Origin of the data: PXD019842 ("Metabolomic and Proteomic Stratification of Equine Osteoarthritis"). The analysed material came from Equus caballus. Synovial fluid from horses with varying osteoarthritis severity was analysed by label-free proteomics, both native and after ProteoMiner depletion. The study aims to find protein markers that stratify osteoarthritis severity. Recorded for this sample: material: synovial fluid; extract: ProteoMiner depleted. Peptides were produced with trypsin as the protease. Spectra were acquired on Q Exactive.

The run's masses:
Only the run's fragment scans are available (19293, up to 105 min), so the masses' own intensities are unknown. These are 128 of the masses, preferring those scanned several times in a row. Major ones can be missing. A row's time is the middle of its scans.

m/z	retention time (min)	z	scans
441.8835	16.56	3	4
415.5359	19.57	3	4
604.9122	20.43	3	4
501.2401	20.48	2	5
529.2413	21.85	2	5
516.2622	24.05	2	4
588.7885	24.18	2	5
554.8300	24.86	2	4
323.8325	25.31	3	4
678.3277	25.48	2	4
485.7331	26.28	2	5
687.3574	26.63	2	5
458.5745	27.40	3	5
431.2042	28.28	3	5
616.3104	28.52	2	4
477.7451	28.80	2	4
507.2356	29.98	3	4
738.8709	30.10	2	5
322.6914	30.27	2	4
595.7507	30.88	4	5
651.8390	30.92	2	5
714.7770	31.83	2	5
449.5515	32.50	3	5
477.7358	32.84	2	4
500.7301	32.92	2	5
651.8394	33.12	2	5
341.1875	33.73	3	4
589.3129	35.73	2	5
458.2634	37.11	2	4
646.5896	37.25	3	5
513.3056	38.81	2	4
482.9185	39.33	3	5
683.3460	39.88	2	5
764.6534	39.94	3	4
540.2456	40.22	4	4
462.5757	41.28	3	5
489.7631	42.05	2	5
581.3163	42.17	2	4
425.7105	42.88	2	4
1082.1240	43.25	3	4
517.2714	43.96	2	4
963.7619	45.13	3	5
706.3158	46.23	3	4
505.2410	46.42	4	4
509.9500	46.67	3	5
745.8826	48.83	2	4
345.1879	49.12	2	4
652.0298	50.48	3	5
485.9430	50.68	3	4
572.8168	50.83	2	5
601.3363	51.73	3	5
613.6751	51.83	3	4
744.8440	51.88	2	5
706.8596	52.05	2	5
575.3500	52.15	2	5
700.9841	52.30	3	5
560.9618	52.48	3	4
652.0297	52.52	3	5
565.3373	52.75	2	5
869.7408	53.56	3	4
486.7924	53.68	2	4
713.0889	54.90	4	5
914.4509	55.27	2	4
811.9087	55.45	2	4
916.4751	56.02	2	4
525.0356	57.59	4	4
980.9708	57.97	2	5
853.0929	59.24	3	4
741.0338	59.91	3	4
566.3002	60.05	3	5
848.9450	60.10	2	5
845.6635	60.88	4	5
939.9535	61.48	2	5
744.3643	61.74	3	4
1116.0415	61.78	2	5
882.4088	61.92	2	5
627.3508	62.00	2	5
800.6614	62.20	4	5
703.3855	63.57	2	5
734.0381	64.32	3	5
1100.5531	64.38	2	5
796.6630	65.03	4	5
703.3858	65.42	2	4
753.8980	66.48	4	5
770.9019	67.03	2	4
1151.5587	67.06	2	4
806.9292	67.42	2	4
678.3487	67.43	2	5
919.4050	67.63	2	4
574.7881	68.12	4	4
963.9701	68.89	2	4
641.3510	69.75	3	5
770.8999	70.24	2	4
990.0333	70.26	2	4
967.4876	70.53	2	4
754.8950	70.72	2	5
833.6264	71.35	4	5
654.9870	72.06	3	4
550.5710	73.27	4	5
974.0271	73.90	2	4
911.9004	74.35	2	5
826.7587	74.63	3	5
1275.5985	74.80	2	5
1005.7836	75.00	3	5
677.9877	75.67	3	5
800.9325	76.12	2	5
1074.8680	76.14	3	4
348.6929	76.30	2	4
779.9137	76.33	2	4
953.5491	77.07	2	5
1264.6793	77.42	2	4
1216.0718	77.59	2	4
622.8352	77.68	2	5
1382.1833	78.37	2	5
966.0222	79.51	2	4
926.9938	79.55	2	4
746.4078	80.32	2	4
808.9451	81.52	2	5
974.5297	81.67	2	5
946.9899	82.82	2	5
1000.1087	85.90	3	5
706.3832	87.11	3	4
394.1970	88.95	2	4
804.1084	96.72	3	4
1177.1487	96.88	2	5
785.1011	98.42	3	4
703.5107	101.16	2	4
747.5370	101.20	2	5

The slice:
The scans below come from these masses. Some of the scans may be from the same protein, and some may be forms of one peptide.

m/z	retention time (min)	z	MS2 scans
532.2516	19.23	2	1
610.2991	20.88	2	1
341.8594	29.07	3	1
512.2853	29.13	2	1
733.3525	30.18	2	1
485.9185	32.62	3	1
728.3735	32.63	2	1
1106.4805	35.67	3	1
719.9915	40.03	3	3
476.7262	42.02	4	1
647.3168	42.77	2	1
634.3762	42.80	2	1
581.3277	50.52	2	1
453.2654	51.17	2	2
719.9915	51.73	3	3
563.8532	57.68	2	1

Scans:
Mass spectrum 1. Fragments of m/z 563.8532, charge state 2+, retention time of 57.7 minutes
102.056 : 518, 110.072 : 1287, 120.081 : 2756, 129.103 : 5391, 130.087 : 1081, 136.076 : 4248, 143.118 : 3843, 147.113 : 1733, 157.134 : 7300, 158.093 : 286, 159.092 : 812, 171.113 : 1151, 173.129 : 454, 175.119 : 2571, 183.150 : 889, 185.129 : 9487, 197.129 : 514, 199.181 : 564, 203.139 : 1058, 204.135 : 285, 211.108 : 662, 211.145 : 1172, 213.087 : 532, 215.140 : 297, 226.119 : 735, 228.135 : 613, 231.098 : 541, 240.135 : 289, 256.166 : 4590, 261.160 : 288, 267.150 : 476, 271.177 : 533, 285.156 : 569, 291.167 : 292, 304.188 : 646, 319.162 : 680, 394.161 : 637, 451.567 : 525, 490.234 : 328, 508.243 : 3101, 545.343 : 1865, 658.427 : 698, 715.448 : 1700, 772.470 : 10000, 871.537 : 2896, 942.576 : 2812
Fragment matches: y1 +K (147.113), y5 (658.427), y6 +G (715.448), y7 +G (772.470), y8 +V (871.537), y9 +A (942.576), b2 +AL (185.129), b3 +A (256.166), y1-H2O (129.103), y1-NH3 (130.087), b7-H2O^2 (304.188), a2 (157.134), internal-AV-CO (143.118), internal-AV (171.113), internal-AVG (228.135), internal-AVGG (285.156), imm E (102.056)
Proposed peptide: ALAVGGREILK
Certainty: 99%
Not ruled out: none found

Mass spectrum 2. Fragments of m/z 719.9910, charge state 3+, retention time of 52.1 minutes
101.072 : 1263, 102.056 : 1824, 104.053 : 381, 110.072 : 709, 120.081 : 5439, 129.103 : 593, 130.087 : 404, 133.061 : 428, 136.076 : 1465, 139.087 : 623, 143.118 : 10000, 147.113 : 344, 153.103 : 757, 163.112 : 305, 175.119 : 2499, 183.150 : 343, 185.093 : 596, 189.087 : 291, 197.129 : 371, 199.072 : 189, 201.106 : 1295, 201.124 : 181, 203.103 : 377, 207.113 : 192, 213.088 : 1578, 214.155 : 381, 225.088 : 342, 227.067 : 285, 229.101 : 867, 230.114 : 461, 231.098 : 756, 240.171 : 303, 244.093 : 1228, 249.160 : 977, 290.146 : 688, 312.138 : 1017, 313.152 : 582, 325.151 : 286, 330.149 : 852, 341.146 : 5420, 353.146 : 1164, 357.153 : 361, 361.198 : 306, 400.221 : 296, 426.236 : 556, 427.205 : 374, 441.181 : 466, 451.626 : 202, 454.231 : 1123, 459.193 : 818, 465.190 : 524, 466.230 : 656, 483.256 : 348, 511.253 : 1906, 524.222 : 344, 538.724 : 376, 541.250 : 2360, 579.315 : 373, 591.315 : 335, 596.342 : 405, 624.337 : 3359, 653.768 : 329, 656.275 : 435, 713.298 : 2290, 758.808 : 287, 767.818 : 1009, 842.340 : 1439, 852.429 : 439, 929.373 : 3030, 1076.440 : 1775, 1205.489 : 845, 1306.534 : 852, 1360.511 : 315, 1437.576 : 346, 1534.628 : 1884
Fragment matches: y1 +R (175.119), y2 +D (290.146), y3 +H (427.205), y4 +N (541.250), y5 +D (656.275), y6 +G (713.298), y6^2 (357.153), y7 +E (842.340), y8 +S (929.373), y8^2 (465.190), y9 +F (1076.440), y9^2 (538.724), y10 +E (1205.489), y11 +T (1306.534), y11^2 (653.768), y12 +M (1437.576), y13 +P (1534.628), y13^2 (767.818), b4 (511.253), b5 +L (624.337), b7 +PM (852.429), y4-NH3 (524.222), y13-H2O^2 (758.808), a1 (143.118), a2 (240.171), a4 (483.256), a5 (596.342), internal-PD-CO (185.093), internal-PM-CO (201.106), internal-TE-CO (203.103), internal-PD (213.088), internal-PM (229.101), internal-TE (231.098), internal-DQ (244.093), internal-PMT-H2O (312.138), internal-PMT (330.149), internal-PDQ (341.146), internal-PDQL (454.231), internal-PMTE (459.193), imm Q (101.072), imm E (102.056), imm M (104.053), imm H (110.072), imm F (120.081)
Proposed peptide: [Carbamidomethyl]-LPDQLPMTEFSEGDNHDR
Certainty: 70%
Not ruled out: none found

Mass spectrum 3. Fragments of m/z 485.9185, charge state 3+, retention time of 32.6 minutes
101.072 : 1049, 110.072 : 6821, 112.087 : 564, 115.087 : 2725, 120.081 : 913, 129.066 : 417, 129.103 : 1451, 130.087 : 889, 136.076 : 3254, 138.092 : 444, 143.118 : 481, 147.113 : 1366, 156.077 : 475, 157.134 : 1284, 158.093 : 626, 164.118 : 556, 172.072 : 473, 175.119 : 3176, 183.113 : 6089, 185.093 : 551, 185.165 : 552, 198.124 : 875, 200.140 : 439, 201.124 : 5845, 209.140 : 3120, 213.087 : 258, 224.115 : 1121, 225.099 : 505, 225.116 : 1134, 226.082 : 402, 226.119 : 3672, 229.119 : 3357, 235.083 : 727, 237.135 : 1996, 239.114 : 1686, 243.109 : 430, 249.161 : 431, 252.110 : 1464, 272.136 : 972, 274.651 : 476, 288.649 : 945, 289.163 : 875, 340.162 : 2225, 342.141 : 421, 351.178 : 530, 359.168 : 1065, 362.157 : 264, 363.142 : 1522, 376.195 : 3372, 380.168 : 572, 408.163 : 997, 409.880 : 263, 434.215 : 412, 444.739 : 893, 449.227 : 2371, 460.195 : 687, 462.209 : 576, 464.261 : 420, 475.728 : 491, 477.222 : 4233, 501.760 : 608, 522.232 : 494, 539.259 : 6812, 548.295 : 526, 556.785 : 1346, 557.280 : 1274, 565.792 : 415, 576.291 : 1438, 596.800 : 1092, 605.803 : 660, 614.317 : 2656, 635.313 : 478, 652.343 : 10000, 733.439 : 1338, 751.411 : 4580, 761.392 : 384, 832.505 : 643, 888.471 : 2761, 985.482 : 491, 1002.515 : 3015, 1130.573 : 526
Fragment matches: y1 +R (175.119), y2 +N (289.163), y3 +S (376.195), y4 +Y (539.259), y5 +L (652.343), y6 +V (751.411), y7 +H (888.471), y7^2 (444.739), y8 +N (1002.515), y8^2 (501.760), y9 +Q (1130.573), y9^2 (565.792), y10^2 +P (614.317), y10^3 (409.880), b2 +LD (229.119), y1-NH3 (158.093), y2-NH3 (272.136), y3-NH3 (359.168), y4-NH3 (522.232), y5-NH3 (635.313), y8-NH3 (985.482), y9-H2O^2 (556.785), y9-NH3^2 (557.280), y10-NH3^2 (605.803), a2 (201.124), internal-DP-CO (185.093), internal-PQ-CO (198.124), internal-HV-CO (209.140), internal-DP (213.087), internal-NH-CO (224.115), internal-PQ (226.119), internal-HV (237.135), internal-QN (243.109), internal-NH (252.110), internal-PQN (340.162), internal-NHV (351.178), internal-QNH (380.168), internal-NHVL (464.261), internal-PQNH (477.222), internal-PQNHV (576.291), imm Q (101.072), imm H (110.072), imm R-NH3 (112.087), imm Y (136.076)
Proposed peptide: LDPQNHVLYSNR
Certainty: 99%
Not ruled out: none found

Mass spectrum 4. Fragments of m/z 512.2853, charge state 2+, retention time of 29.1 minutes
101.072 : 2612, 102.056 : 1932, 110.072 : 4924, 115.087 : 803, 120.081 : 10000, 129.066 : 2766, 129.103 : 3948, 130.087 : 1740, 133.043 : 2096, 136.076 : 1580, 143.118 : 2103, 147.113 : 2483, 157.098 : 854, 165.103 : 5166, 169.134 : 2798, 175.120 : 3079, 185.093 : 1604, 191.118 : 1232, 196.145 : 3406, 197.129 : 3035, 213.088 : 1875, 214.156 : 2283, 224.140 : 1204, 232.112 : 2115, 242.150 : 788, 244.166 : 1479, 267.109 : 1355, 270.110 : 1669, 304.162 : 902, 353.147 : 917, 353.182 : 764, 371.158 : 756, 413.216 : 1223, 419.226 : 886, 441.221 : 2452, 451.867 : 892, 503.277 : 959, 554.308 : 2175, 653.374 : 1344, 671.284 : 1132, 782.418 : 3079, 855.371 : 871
Fragment matches: y1 +R (175.120), y2 +E (304.162), y3 +H (441.221), y4 +L (554.308), y5 +V (653.374), y6 +E (782.418), b2 +QI (242.150), b2-H2O (224.140), b3-H2O (353.182), a1 (101.072), a2 (214.156), p-H2O^2 (503.277), imm E (102.056), imm H (110.072)
Proposed peptide: QIEVLHER
Certainty: 99%
Not ruled out: none found

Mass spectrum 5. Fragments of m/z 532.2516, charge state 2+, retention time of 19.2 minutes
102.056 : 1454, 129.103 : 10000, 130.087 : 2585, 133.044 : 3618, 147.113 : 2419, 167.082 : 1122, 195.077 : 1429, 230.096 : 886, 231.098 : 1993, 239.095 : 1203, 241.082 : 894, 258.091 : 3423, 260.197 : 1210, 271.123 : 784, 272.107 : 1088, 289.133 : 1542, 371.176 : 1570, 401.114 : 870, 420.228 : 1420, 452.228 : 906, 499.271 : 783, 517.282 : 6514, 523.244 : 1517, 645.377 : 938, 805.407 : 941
Fragment matches: y1 +K (147.113), y2 +L (260.197), y3 +C[Carbamidomethyl] (420.228), y4 +P (517.282), y5 +K (645.377), y6 +C[Carbamidomethyl] (805.407), y1-H2O (129.103), y1-NH3 (130.087), y4-H2O (499.271), b2-H2O (241.082), b3-H2O (401.114), a1 (102.056), a2 (231.098), p-H2O^2 (523.244), internal-PC[Carbamidomethyl]-CO (230.096), internal-PC[Carbamidomethyl] (258.091), internal-C[Carbamidomethyl]K (289.133), internal-PC[Carbamidomethyl]L (371.176), imm C(cam) (133.044)
Proposed peptide: EEC[Carbamidomethyl]KPC[Carbamidomethyl]LK
Certainty: 99%
Not ruled out: none found

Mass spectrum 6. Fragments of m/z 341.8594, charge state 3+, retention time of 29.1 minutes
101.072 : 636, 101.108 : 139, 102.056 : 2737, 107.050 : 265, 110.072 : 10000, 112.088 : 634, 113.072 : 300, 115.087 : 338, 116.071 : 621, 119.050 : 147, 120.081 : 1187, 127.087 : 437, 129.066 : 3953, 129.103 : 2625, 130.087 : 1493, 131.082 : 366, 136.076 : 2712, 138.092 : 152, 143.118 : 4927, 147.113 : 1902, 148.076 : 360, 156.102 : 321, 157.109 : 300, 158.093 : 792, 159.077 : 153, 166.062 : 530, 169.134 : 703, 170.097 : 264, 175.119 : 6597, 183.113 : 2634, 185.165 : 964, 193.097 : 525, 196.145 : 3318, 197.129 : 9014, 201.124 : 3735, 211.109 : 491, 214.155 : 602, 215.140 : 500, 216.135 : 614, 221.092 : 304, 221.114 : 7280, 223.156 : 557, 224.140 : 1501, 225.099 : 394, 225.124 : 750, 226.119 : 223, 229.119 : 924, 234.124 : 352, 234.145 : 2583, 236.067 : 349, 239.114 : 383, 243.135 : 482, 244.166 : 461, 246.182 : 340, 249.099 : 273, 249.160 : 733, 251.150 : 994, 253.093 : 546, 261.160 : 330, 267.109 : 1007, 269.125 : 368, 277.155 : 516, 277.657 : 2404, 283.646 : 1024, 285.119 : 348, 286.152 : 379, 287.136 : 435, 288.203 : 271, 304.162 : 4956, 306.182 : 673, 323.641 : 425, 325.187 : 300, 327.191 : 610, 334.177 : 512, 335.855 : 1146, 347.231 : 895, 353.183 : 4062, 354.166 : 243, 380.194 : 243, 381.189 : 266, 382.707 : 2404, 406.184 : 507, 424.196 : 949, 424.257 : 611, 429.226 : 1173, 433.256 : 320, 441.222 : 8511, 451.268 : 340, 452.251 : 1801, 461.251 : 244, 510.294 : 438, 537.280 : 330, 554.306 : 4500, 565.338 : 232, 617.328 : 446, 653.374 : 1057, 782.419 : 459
The same neutral mass as scan 4, at another charge and at about the same time. The peaks in common include scan 4's y1, y2, y3, y4, y5 and y6.
Fragment matches: y1 +R (175.119), y2 +E (304.162), y3 +H (441.222), y3^2 (221.114), y4 +L (554.306), y4^2 (277.657), y5 +V (653.374), y5^2 (327.191), y6 +E (782.419), y1-H2O (157.109), y1-NH3 (158.093), y2-H2O (286.152), y2-NH3 (287.136), y3-NH3 (424.196), y4-NH3 (537.280), y6-H2O^2 (382.707), b2-H2O (224.140), b2-NH3 (225.124), b3-H2O (353.183), b3-NH3 (354.166), b4-H2O (452.251), b5-H2O (565.338), a1 (101.072), a2 (214.155), p-H2O^3 (335.855), internal-EV-CO (201.124), internal-EV-H2O (211.109), internal-IE-CO (215.140), internal-LH-CO (223.156), internal-EV (229.119), internal-HE-CO (239.114), internal-IE (243.135), internal-HE-H2O (249.099), internal-LH (251.150), internal-HE (267.109), internal-LHE (380.194), imm E (102.056), imm H (110.072), imm R-NH3 (112.088)
Proposed peptide: QIEVLHER
Certainty: 99%
Not ruled out: none found

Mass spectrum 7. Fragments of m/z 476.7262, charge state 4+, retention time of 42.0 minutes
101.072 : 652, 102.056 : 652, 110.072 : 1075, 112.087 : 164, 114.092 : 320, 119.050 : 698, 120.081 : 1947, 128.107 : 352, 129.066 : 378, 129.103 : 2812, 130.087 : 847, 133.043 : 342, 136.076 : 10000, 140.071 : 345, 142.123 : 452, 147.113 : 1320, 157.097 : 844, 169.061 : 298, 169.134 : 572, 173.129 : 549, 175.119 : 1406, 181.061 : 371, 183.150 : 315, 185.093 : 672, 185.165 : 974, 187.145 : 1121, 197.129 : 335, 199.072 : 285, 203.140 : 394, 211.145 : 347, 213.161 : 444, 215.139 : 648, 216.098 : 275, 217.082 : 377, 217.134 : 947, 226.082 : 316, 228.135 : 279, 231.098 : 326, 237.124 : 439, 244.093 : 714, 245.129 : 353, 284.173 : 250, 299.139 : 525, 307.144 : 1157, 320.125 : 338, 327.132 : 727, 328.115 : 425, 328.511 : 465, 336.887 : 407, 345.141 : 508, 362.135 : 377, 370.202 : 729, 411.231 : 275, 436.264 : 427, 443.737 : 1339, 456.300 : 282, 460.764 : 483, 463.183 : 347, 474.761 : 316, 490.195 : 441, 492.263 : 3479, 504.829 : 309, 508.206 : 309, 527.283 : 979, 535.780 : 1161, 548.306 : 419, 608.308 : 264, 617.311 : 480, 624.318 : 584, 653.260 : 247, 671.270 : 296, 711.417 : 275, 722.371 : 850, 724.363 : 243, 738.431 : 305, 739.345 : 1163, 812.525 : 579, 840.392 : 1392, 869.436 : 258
Fragment matches: y1 +R (175.119), y6^2 (370.202), y7^2 +F (443.737), y8^2 +P (492.263), y8^3 (328.511), y9^2 +S (535.780), y10^2 +Y (617.311), b2 +QD (244.093), b3 +T (345.141), b4 +Y (508.206), b5 +Y (671.270), y4-NH3 (548.306), y6-NH3 (722.371), y7-NH3 (869.436), y10-H2O^2 (608.308), b2-H2O (226.082), b3-H2O (327.132), b3-NH3 (328.115), b4-H2O (490.195), b5-H2O (653.260), a1 (101.072), a2 (216.098), internal-SP-CO (157.097), internal-SP (185.093), internal-DT-H2O (199.072), internal-DT (217.082), internal-PF-CO (217.134), internal-PF (245.129), imm H (110.072), imm R-NH3 (112.087), imm F (120.081), imm Y (136.076)
Proposed peptide: QDTYYYSPFSSPHRR
Certainty: 99%
Not ruled out: none found

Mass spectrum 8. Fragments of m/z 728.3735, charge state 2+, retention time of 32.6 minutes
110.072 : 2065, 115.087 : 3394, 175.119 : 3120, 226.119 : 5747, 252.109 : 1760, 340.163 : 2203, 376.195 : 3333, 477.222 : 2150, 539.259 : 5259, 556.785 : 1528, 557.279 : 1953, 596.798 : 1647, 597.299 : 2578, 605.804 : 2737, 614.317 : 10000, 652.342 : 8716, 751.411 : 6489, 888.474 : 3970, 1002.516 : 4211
The same neutral mass as scan 3, at another charge and at about the same time. The peaks in common include scan 3's y1, y3, y4, y5, y6, y7, y8 and y10^2.
Fragment matches: y1 +R (175.119), y3 +SN (376.195), y4 +Y (539.259), y5 +L (652.342), y6 +V (751.411), y7 +H (888.474), y8 +N (1002.516), y10^2 +PQ (614.317), y9-H2O^2 (556.785), y9-NH3^2 (557.279), y10-NH3^2 (605.804), internal-PQ (226.119), internal-NH (252.109), internal-PQN (340.163), internal-PQNH (477.222), imm H (110.072)
Proposed peptide: LDPQNHVLYSNR
Certainty: 99%
Not ruled out: none found

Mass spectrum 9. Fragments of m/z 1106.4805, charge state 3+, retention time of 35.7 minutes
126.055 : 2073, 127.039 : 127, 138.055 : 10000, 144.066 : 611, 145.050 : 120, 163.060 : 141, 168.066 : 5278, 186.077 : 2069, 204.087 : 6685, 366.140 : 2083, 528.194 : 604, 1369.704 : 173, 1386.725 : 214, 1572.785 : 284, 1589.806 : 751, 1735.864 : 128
Fragment matches: nothing assigned
Proposed peptide: unassigned

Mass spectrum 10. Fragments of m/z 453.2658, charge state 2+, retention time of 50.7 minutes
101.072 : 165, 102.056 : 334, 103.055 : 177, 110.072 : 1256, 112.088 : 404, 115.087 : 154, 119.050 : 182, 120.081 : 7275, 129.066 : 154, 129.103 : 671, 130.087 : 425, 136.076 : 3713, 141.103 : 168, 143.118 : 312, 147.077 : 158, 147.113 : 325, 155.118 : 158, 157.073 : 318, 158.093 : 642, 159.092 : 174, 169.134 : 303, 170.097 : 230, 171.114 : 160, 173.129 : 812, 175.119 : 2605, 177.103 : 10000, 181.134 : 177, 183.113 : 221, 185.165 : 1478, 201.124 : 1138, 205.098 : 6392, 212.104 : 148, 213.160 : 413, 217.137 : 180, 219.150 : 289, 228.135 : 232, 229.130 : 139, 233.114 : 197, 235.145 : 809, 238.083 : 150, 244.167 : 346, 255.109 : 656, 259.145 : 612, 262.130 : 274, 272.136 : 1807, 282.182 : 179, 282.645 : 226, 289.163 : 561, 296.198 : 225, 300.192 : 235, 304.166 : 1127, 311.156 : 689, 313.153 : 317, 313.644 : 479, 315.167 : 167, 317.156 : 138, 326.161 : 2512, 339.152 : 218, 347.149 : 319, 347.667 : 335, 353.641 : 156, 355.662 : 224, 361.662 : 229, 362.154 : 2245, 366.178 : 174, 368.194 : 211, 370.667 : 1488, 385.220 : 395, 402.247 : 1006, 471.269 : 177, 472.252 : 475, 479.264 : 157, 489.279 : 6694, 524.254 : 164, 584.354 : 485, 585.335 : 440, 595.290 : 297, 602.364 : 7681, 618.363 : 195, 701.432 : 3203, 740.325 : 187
Fragment matches: y1 +R (175.119), y2 +N (289.163), y3 +L (402.247), y4 +S (489.279), y5 +L (602.364), y6 +V (701.432), b2 +GF (205.098), b3 +V (304.166), y1-NH3 (158.093), y2-NH3 (272.136), y3-NH3 (385.220), y4-H2O (471.269), y4-NH3 (472.252), y5-H2O (584.354), y5-NH3 (585.335), a2 (177.103), internal-LS-CO (173.129), internal-LS-H2O (183.113), internal-VL-CO (185.165), internal-LS (201.124), internal-VL (213.160), internal-LN (228.135), internal-VLS-H2O (282.182), internal-VLS (300.192), internal-SLN (315.167), imm R-NH3 (112.088), imm F (120.081)
Proposed peptide: GFVLSLNR
Certainty: 99%
Not ruled out: none found

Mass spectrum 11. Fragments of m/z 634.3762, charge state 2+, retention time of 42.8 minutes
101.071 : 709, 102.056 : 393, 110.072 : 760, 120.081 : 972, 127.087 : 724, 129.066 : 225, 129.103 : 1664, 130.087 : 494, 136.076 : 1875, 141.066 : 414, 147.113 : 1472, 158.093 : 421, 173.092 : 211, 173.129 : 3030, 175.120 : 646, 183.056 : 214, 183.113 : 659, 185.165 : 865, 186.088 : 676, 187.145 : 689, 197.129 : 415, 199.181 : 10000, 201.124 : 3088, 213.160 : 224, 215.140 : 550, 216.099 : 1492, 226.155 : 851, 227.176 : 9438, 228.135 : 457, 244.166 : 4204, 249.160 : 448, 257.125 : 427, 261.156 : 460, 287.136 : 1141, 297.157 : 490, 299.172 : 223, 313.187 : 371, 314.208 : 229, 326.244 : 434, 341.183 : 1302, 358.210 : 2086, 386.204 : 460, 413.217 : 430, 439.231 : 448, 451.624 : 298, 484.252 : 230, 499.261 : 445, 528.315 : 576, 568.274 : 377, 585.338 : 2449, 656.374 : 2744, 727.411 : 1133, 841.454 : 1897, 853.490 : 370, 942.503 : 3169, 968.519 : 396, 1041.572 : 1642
Fragment matches: y1 +K (147.113), y2 +P (244.166), y3 +N (358.210), y5 +GL (528.315), y6 +G (585.338), y7 +A (656.374), y8 +A (727.411), y9 +N (841.454), y10 +T (942.503), y11 +V (1041.572), b2 +LL (227.176), b3 +V (326.244), y1-H2O (129.103), y1-NH3 (130.087), y2-H2O (226.155), y3-NH3 (341.183), a2 (199.181), internal-AG-CO (101.071), internal-AG (129.066), internal-NA-CO (158.093), internal-VT-CO (173.129), internal-VT-H2O (183.113), internal-LV-CO (185.165), internal-NA (186.088), internal-VT (201.124), internal-LV (213.160), internal-TN (216.099), internal-LN (228.135), internal-NAA (257.125), internal-TNA (287.136), internal-AGGL (299.172), internal-LVT (314.208), internal-VTNA (386.204)
Proposed peptide: LLVTNAAGGLNPK
Certainty: 99%
Not ruled out: none found

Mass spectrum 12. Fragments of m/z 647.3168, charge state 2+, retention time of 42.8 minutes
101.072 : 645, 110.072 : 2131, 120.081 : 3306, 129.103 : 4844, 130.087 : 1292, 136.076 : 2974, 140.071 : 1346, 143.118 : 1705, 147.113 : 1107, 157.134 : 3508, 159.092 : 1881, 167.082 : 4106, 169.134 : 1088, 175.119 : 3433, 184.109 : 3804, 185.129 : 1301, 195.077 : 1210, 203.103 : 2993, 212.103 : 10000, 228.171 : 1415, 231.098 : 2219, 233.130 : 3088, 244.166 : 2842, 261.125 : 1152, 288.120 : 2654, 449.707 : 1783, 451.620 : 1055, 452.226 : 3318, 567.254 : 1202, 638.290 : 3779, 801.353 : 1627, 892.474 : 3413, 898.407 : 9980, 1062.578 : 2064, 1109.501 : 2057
Fragment matches: y1 +R (175.119), y3 +YN (452.226), y4 +D (567.254), y5 +A (638.290), y6 +Y (801.353), y7 +P (898.407), y7^2 (449.707), y9 +PN (1109.501), b2 +AL (185.129), a2 (157.134), imm Y (136.076)
Proposed peptide: ALPNPYADYNR
Certainty: 99%
Not ruled out: none found

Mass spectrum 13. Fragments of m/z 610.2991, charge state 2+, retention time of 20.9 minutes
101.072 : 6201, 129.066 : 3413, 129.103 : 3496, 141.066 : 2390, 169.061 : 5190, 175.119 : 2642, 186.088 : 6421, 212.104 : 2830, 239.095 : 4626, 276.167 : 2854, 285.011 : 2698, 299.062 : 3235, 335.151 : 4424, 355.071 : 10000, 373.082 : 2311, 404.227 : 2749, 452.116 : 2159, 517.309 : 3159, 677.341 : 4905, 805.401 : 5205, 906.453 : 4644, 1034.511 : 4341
Fragment matches: y1 +R (175.119), y2 +T (276.167), y3 +Q (404.227), y4 +L (517.309), y5 +C[Carbamidomethyl] (677.341), y6 +Q (805.401), y7 +T (906.453), y8 +Q (1034.511), b2 +GQ (186.088), b2-NH3 (169.061), imm Q (101.072)
Proposed peptide: GQQTQC[Carbamidomethyl]LQTR
Certainty: 99%
Not ruled out: none found

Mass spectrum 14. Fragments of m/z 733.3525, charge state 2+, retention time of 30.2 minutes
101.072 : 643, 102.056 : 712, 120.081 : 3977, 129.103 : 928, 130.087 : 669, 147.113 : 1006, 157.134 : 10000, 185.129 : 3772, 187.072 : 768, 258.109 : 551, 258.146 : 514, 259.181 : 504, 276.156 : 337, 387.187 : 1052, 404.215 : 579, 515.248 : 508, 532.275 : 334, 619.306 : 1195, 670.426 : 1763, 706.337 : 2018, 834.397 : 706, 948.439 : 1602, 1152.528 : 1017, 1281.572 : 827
Fragment matches: y1 +K (147.113), y2 +E (276.156), y3 +Q (404.215), y4 +Q (532.275), y5 +S (619.306), y6 +S (706.337), y7 +Q (834.397), y8 +N (948.439), y10 +GF (1152.528), y11 +E (1281.572), b2 +AI (185.129), y1-H2O (129.103), y1-NH3 (130.087), y2-H2O (258.146), y3-NH3 (387.187), y4-NH3 (515.248), a2 (157.134), internal-EG (187.072), internal-QE (258.109), imm Q (101.072), imm E (102.056), imm F (120.081)
Proposed peptide: AIEGFNQSSQQEK
Certainty: 99%
Not ruled out: none found

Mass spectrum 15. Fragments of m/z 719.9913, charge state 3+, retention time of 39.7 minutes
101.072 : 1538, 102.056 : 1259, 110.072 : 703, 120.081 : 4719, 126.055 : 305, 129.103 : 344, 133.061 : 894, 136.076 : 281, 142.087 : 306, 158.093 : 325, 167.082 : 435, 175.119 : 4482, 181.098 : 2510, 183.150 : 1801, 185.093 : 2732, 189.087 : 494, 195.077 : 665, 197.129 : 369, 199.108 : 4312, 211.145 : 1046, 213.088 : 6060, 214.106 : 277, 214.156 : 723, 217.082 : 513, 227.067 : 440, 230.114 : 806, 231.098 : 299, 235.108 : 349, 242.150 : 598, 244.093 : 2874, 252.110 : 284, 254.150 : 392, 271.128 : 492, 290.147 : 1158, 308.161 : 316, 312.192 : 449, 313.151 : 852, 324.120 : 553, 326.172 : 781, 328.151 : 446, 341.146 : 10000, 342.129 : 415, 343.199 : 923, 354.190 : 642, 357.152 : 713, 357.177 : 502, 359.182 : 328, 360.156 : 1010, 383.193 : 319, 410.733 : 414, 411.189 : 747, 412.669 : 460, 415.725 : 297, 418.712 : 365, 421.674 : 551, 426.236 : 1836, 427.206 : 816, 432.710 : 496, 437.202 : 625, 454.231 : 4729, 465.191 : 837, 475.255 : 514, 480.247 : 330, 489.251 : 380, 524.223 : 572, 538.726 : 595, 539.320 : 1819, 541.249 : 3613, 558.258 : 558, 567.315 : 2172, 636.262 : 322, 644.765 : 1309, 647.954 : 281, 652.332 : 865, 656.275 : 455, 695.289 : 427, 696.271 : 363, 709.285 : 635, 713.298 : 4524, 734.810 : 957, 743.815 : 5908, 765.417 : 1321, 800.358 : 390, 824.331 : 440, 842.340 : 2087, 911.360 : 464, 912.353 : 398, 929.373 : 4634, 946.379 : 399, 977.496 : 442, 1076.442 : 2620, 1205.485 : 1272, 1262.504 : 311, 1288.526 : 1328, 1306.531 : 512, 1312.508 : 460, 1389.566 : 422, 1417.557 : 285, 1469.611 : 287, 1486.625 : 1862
Fragment matches: nothing assigned
Proposed peptide: none found

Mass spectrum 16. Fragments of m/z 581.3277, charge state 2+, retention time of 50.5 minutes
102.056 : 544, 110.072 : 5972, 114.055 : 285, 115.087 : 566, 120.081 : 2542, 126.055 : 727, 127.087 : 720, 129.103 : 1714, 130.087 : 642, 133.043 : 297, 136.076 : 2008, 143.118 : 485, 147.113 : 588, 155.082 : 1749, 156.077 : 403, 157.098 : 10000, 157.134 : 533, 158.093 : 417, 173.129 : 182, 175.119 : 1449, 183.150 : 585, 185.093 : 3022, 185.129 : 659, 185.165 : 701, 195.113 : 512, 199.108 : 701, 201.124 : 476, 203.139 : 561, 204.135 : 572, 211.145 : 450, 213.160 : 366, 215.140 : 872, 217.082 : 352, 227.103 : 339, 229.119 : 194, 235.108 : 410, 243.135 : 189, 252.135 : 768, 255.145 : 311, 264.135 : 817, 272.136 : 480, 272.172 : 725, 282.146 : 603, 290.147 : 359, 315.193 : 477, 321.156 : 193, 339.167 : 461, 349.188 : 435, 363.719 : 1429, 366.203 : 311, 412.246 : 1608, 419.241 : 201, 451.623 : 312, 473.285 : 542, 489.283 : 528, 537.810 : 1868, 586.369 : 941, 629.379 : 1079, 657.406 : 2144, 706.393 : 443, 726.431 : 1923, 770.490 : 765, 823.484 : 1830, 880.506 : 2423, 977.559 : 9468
Fragment matches: y1 +R (175.119), y2 +P (272.172), y3 +F (419.241), y5 +PL (629.379), y5^2 (315.193), y6 +P (726.431), y6^2 (363.719), y7 +P (823.484), y7^2 (412.246), y8 +G (880.506), y9 +P (977.559), y9^2 (489.283), y10^2 +P (537.810), b2 +SP (185.093), b3 +P (282.146), b4 +G (339.167), y1-NH3 (158.093), y2-NH3 (255.145), b3-H2O (264.135), b4-H2O (321.156), a2 (157.098), internal-PG-CO (127.087), internal-PG (155.082), internal-PL-CO (183.150), internal-PP (195.113), internal-PL (211.145), internal-PPG (252.135), internal-PPGP (349.188), imm F (120.081)
Proposed peptide: SPPGPPPLFPR
Certainty: 99%
Not ruled out: none found

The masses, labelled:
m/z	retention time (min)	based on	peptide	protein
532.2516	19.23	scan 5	EEC[Carbamidomethyl]KPC[Carbamidomethyl]LK	CLU
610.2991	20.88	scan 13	GQQTQC[Carbamidomethyl]LQTR	HK3
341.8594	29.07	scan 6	QIEVLHER	AIG1-type G domain-containing protein (A0A3Q2L588)
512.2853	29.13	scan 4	QIEVLHER	AIG1-type G domain-containing protein (A0A3Q2L588)
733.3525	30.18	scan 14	AIEGFNQSSQQEK	UHMK1
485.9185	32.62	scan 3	LDPQNHVLYSNR	STIP1
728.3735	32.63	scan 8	LDPQNHVLYSNR	STIP1
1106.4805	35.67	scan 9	unlabelled	-
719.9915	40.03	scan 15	unlabelled	-
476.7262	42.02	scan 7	QDTYYYSPFSSPHRR	CLU
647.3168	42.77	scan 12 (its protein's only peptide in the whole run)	ALPNPYADYNR	LANCL1 (rests on one peptide)
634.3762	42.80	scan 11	LLVTNAAGGLNPK	Purine nucleoside phosphorylase (F7AZD1)
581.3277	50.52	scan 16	SPPGPPPLFPR	FETUB
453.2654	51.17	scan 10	GFVLSLNR	FETUB
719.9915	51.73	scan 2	[Carbamidomethyl]-LPDQLPMTEFSEGDNHDR (uncertain)	CLU, if the peptide is right
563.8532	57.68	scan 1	ALAVGGREILK	NUDCD2

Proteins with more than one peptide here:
- Scans 5 and 7: 2 peptides of Clusterin (CLU, Q29482). These scans cover residues 110-117 and 200-214 of its 449 residues. Scan 2 may belong here too.
- Scans 10 and 16: 2 peptides of Fetuin B (FETUB, F6RRV1). These scans cover residues 29-39 and 64-71 of its 371 residues.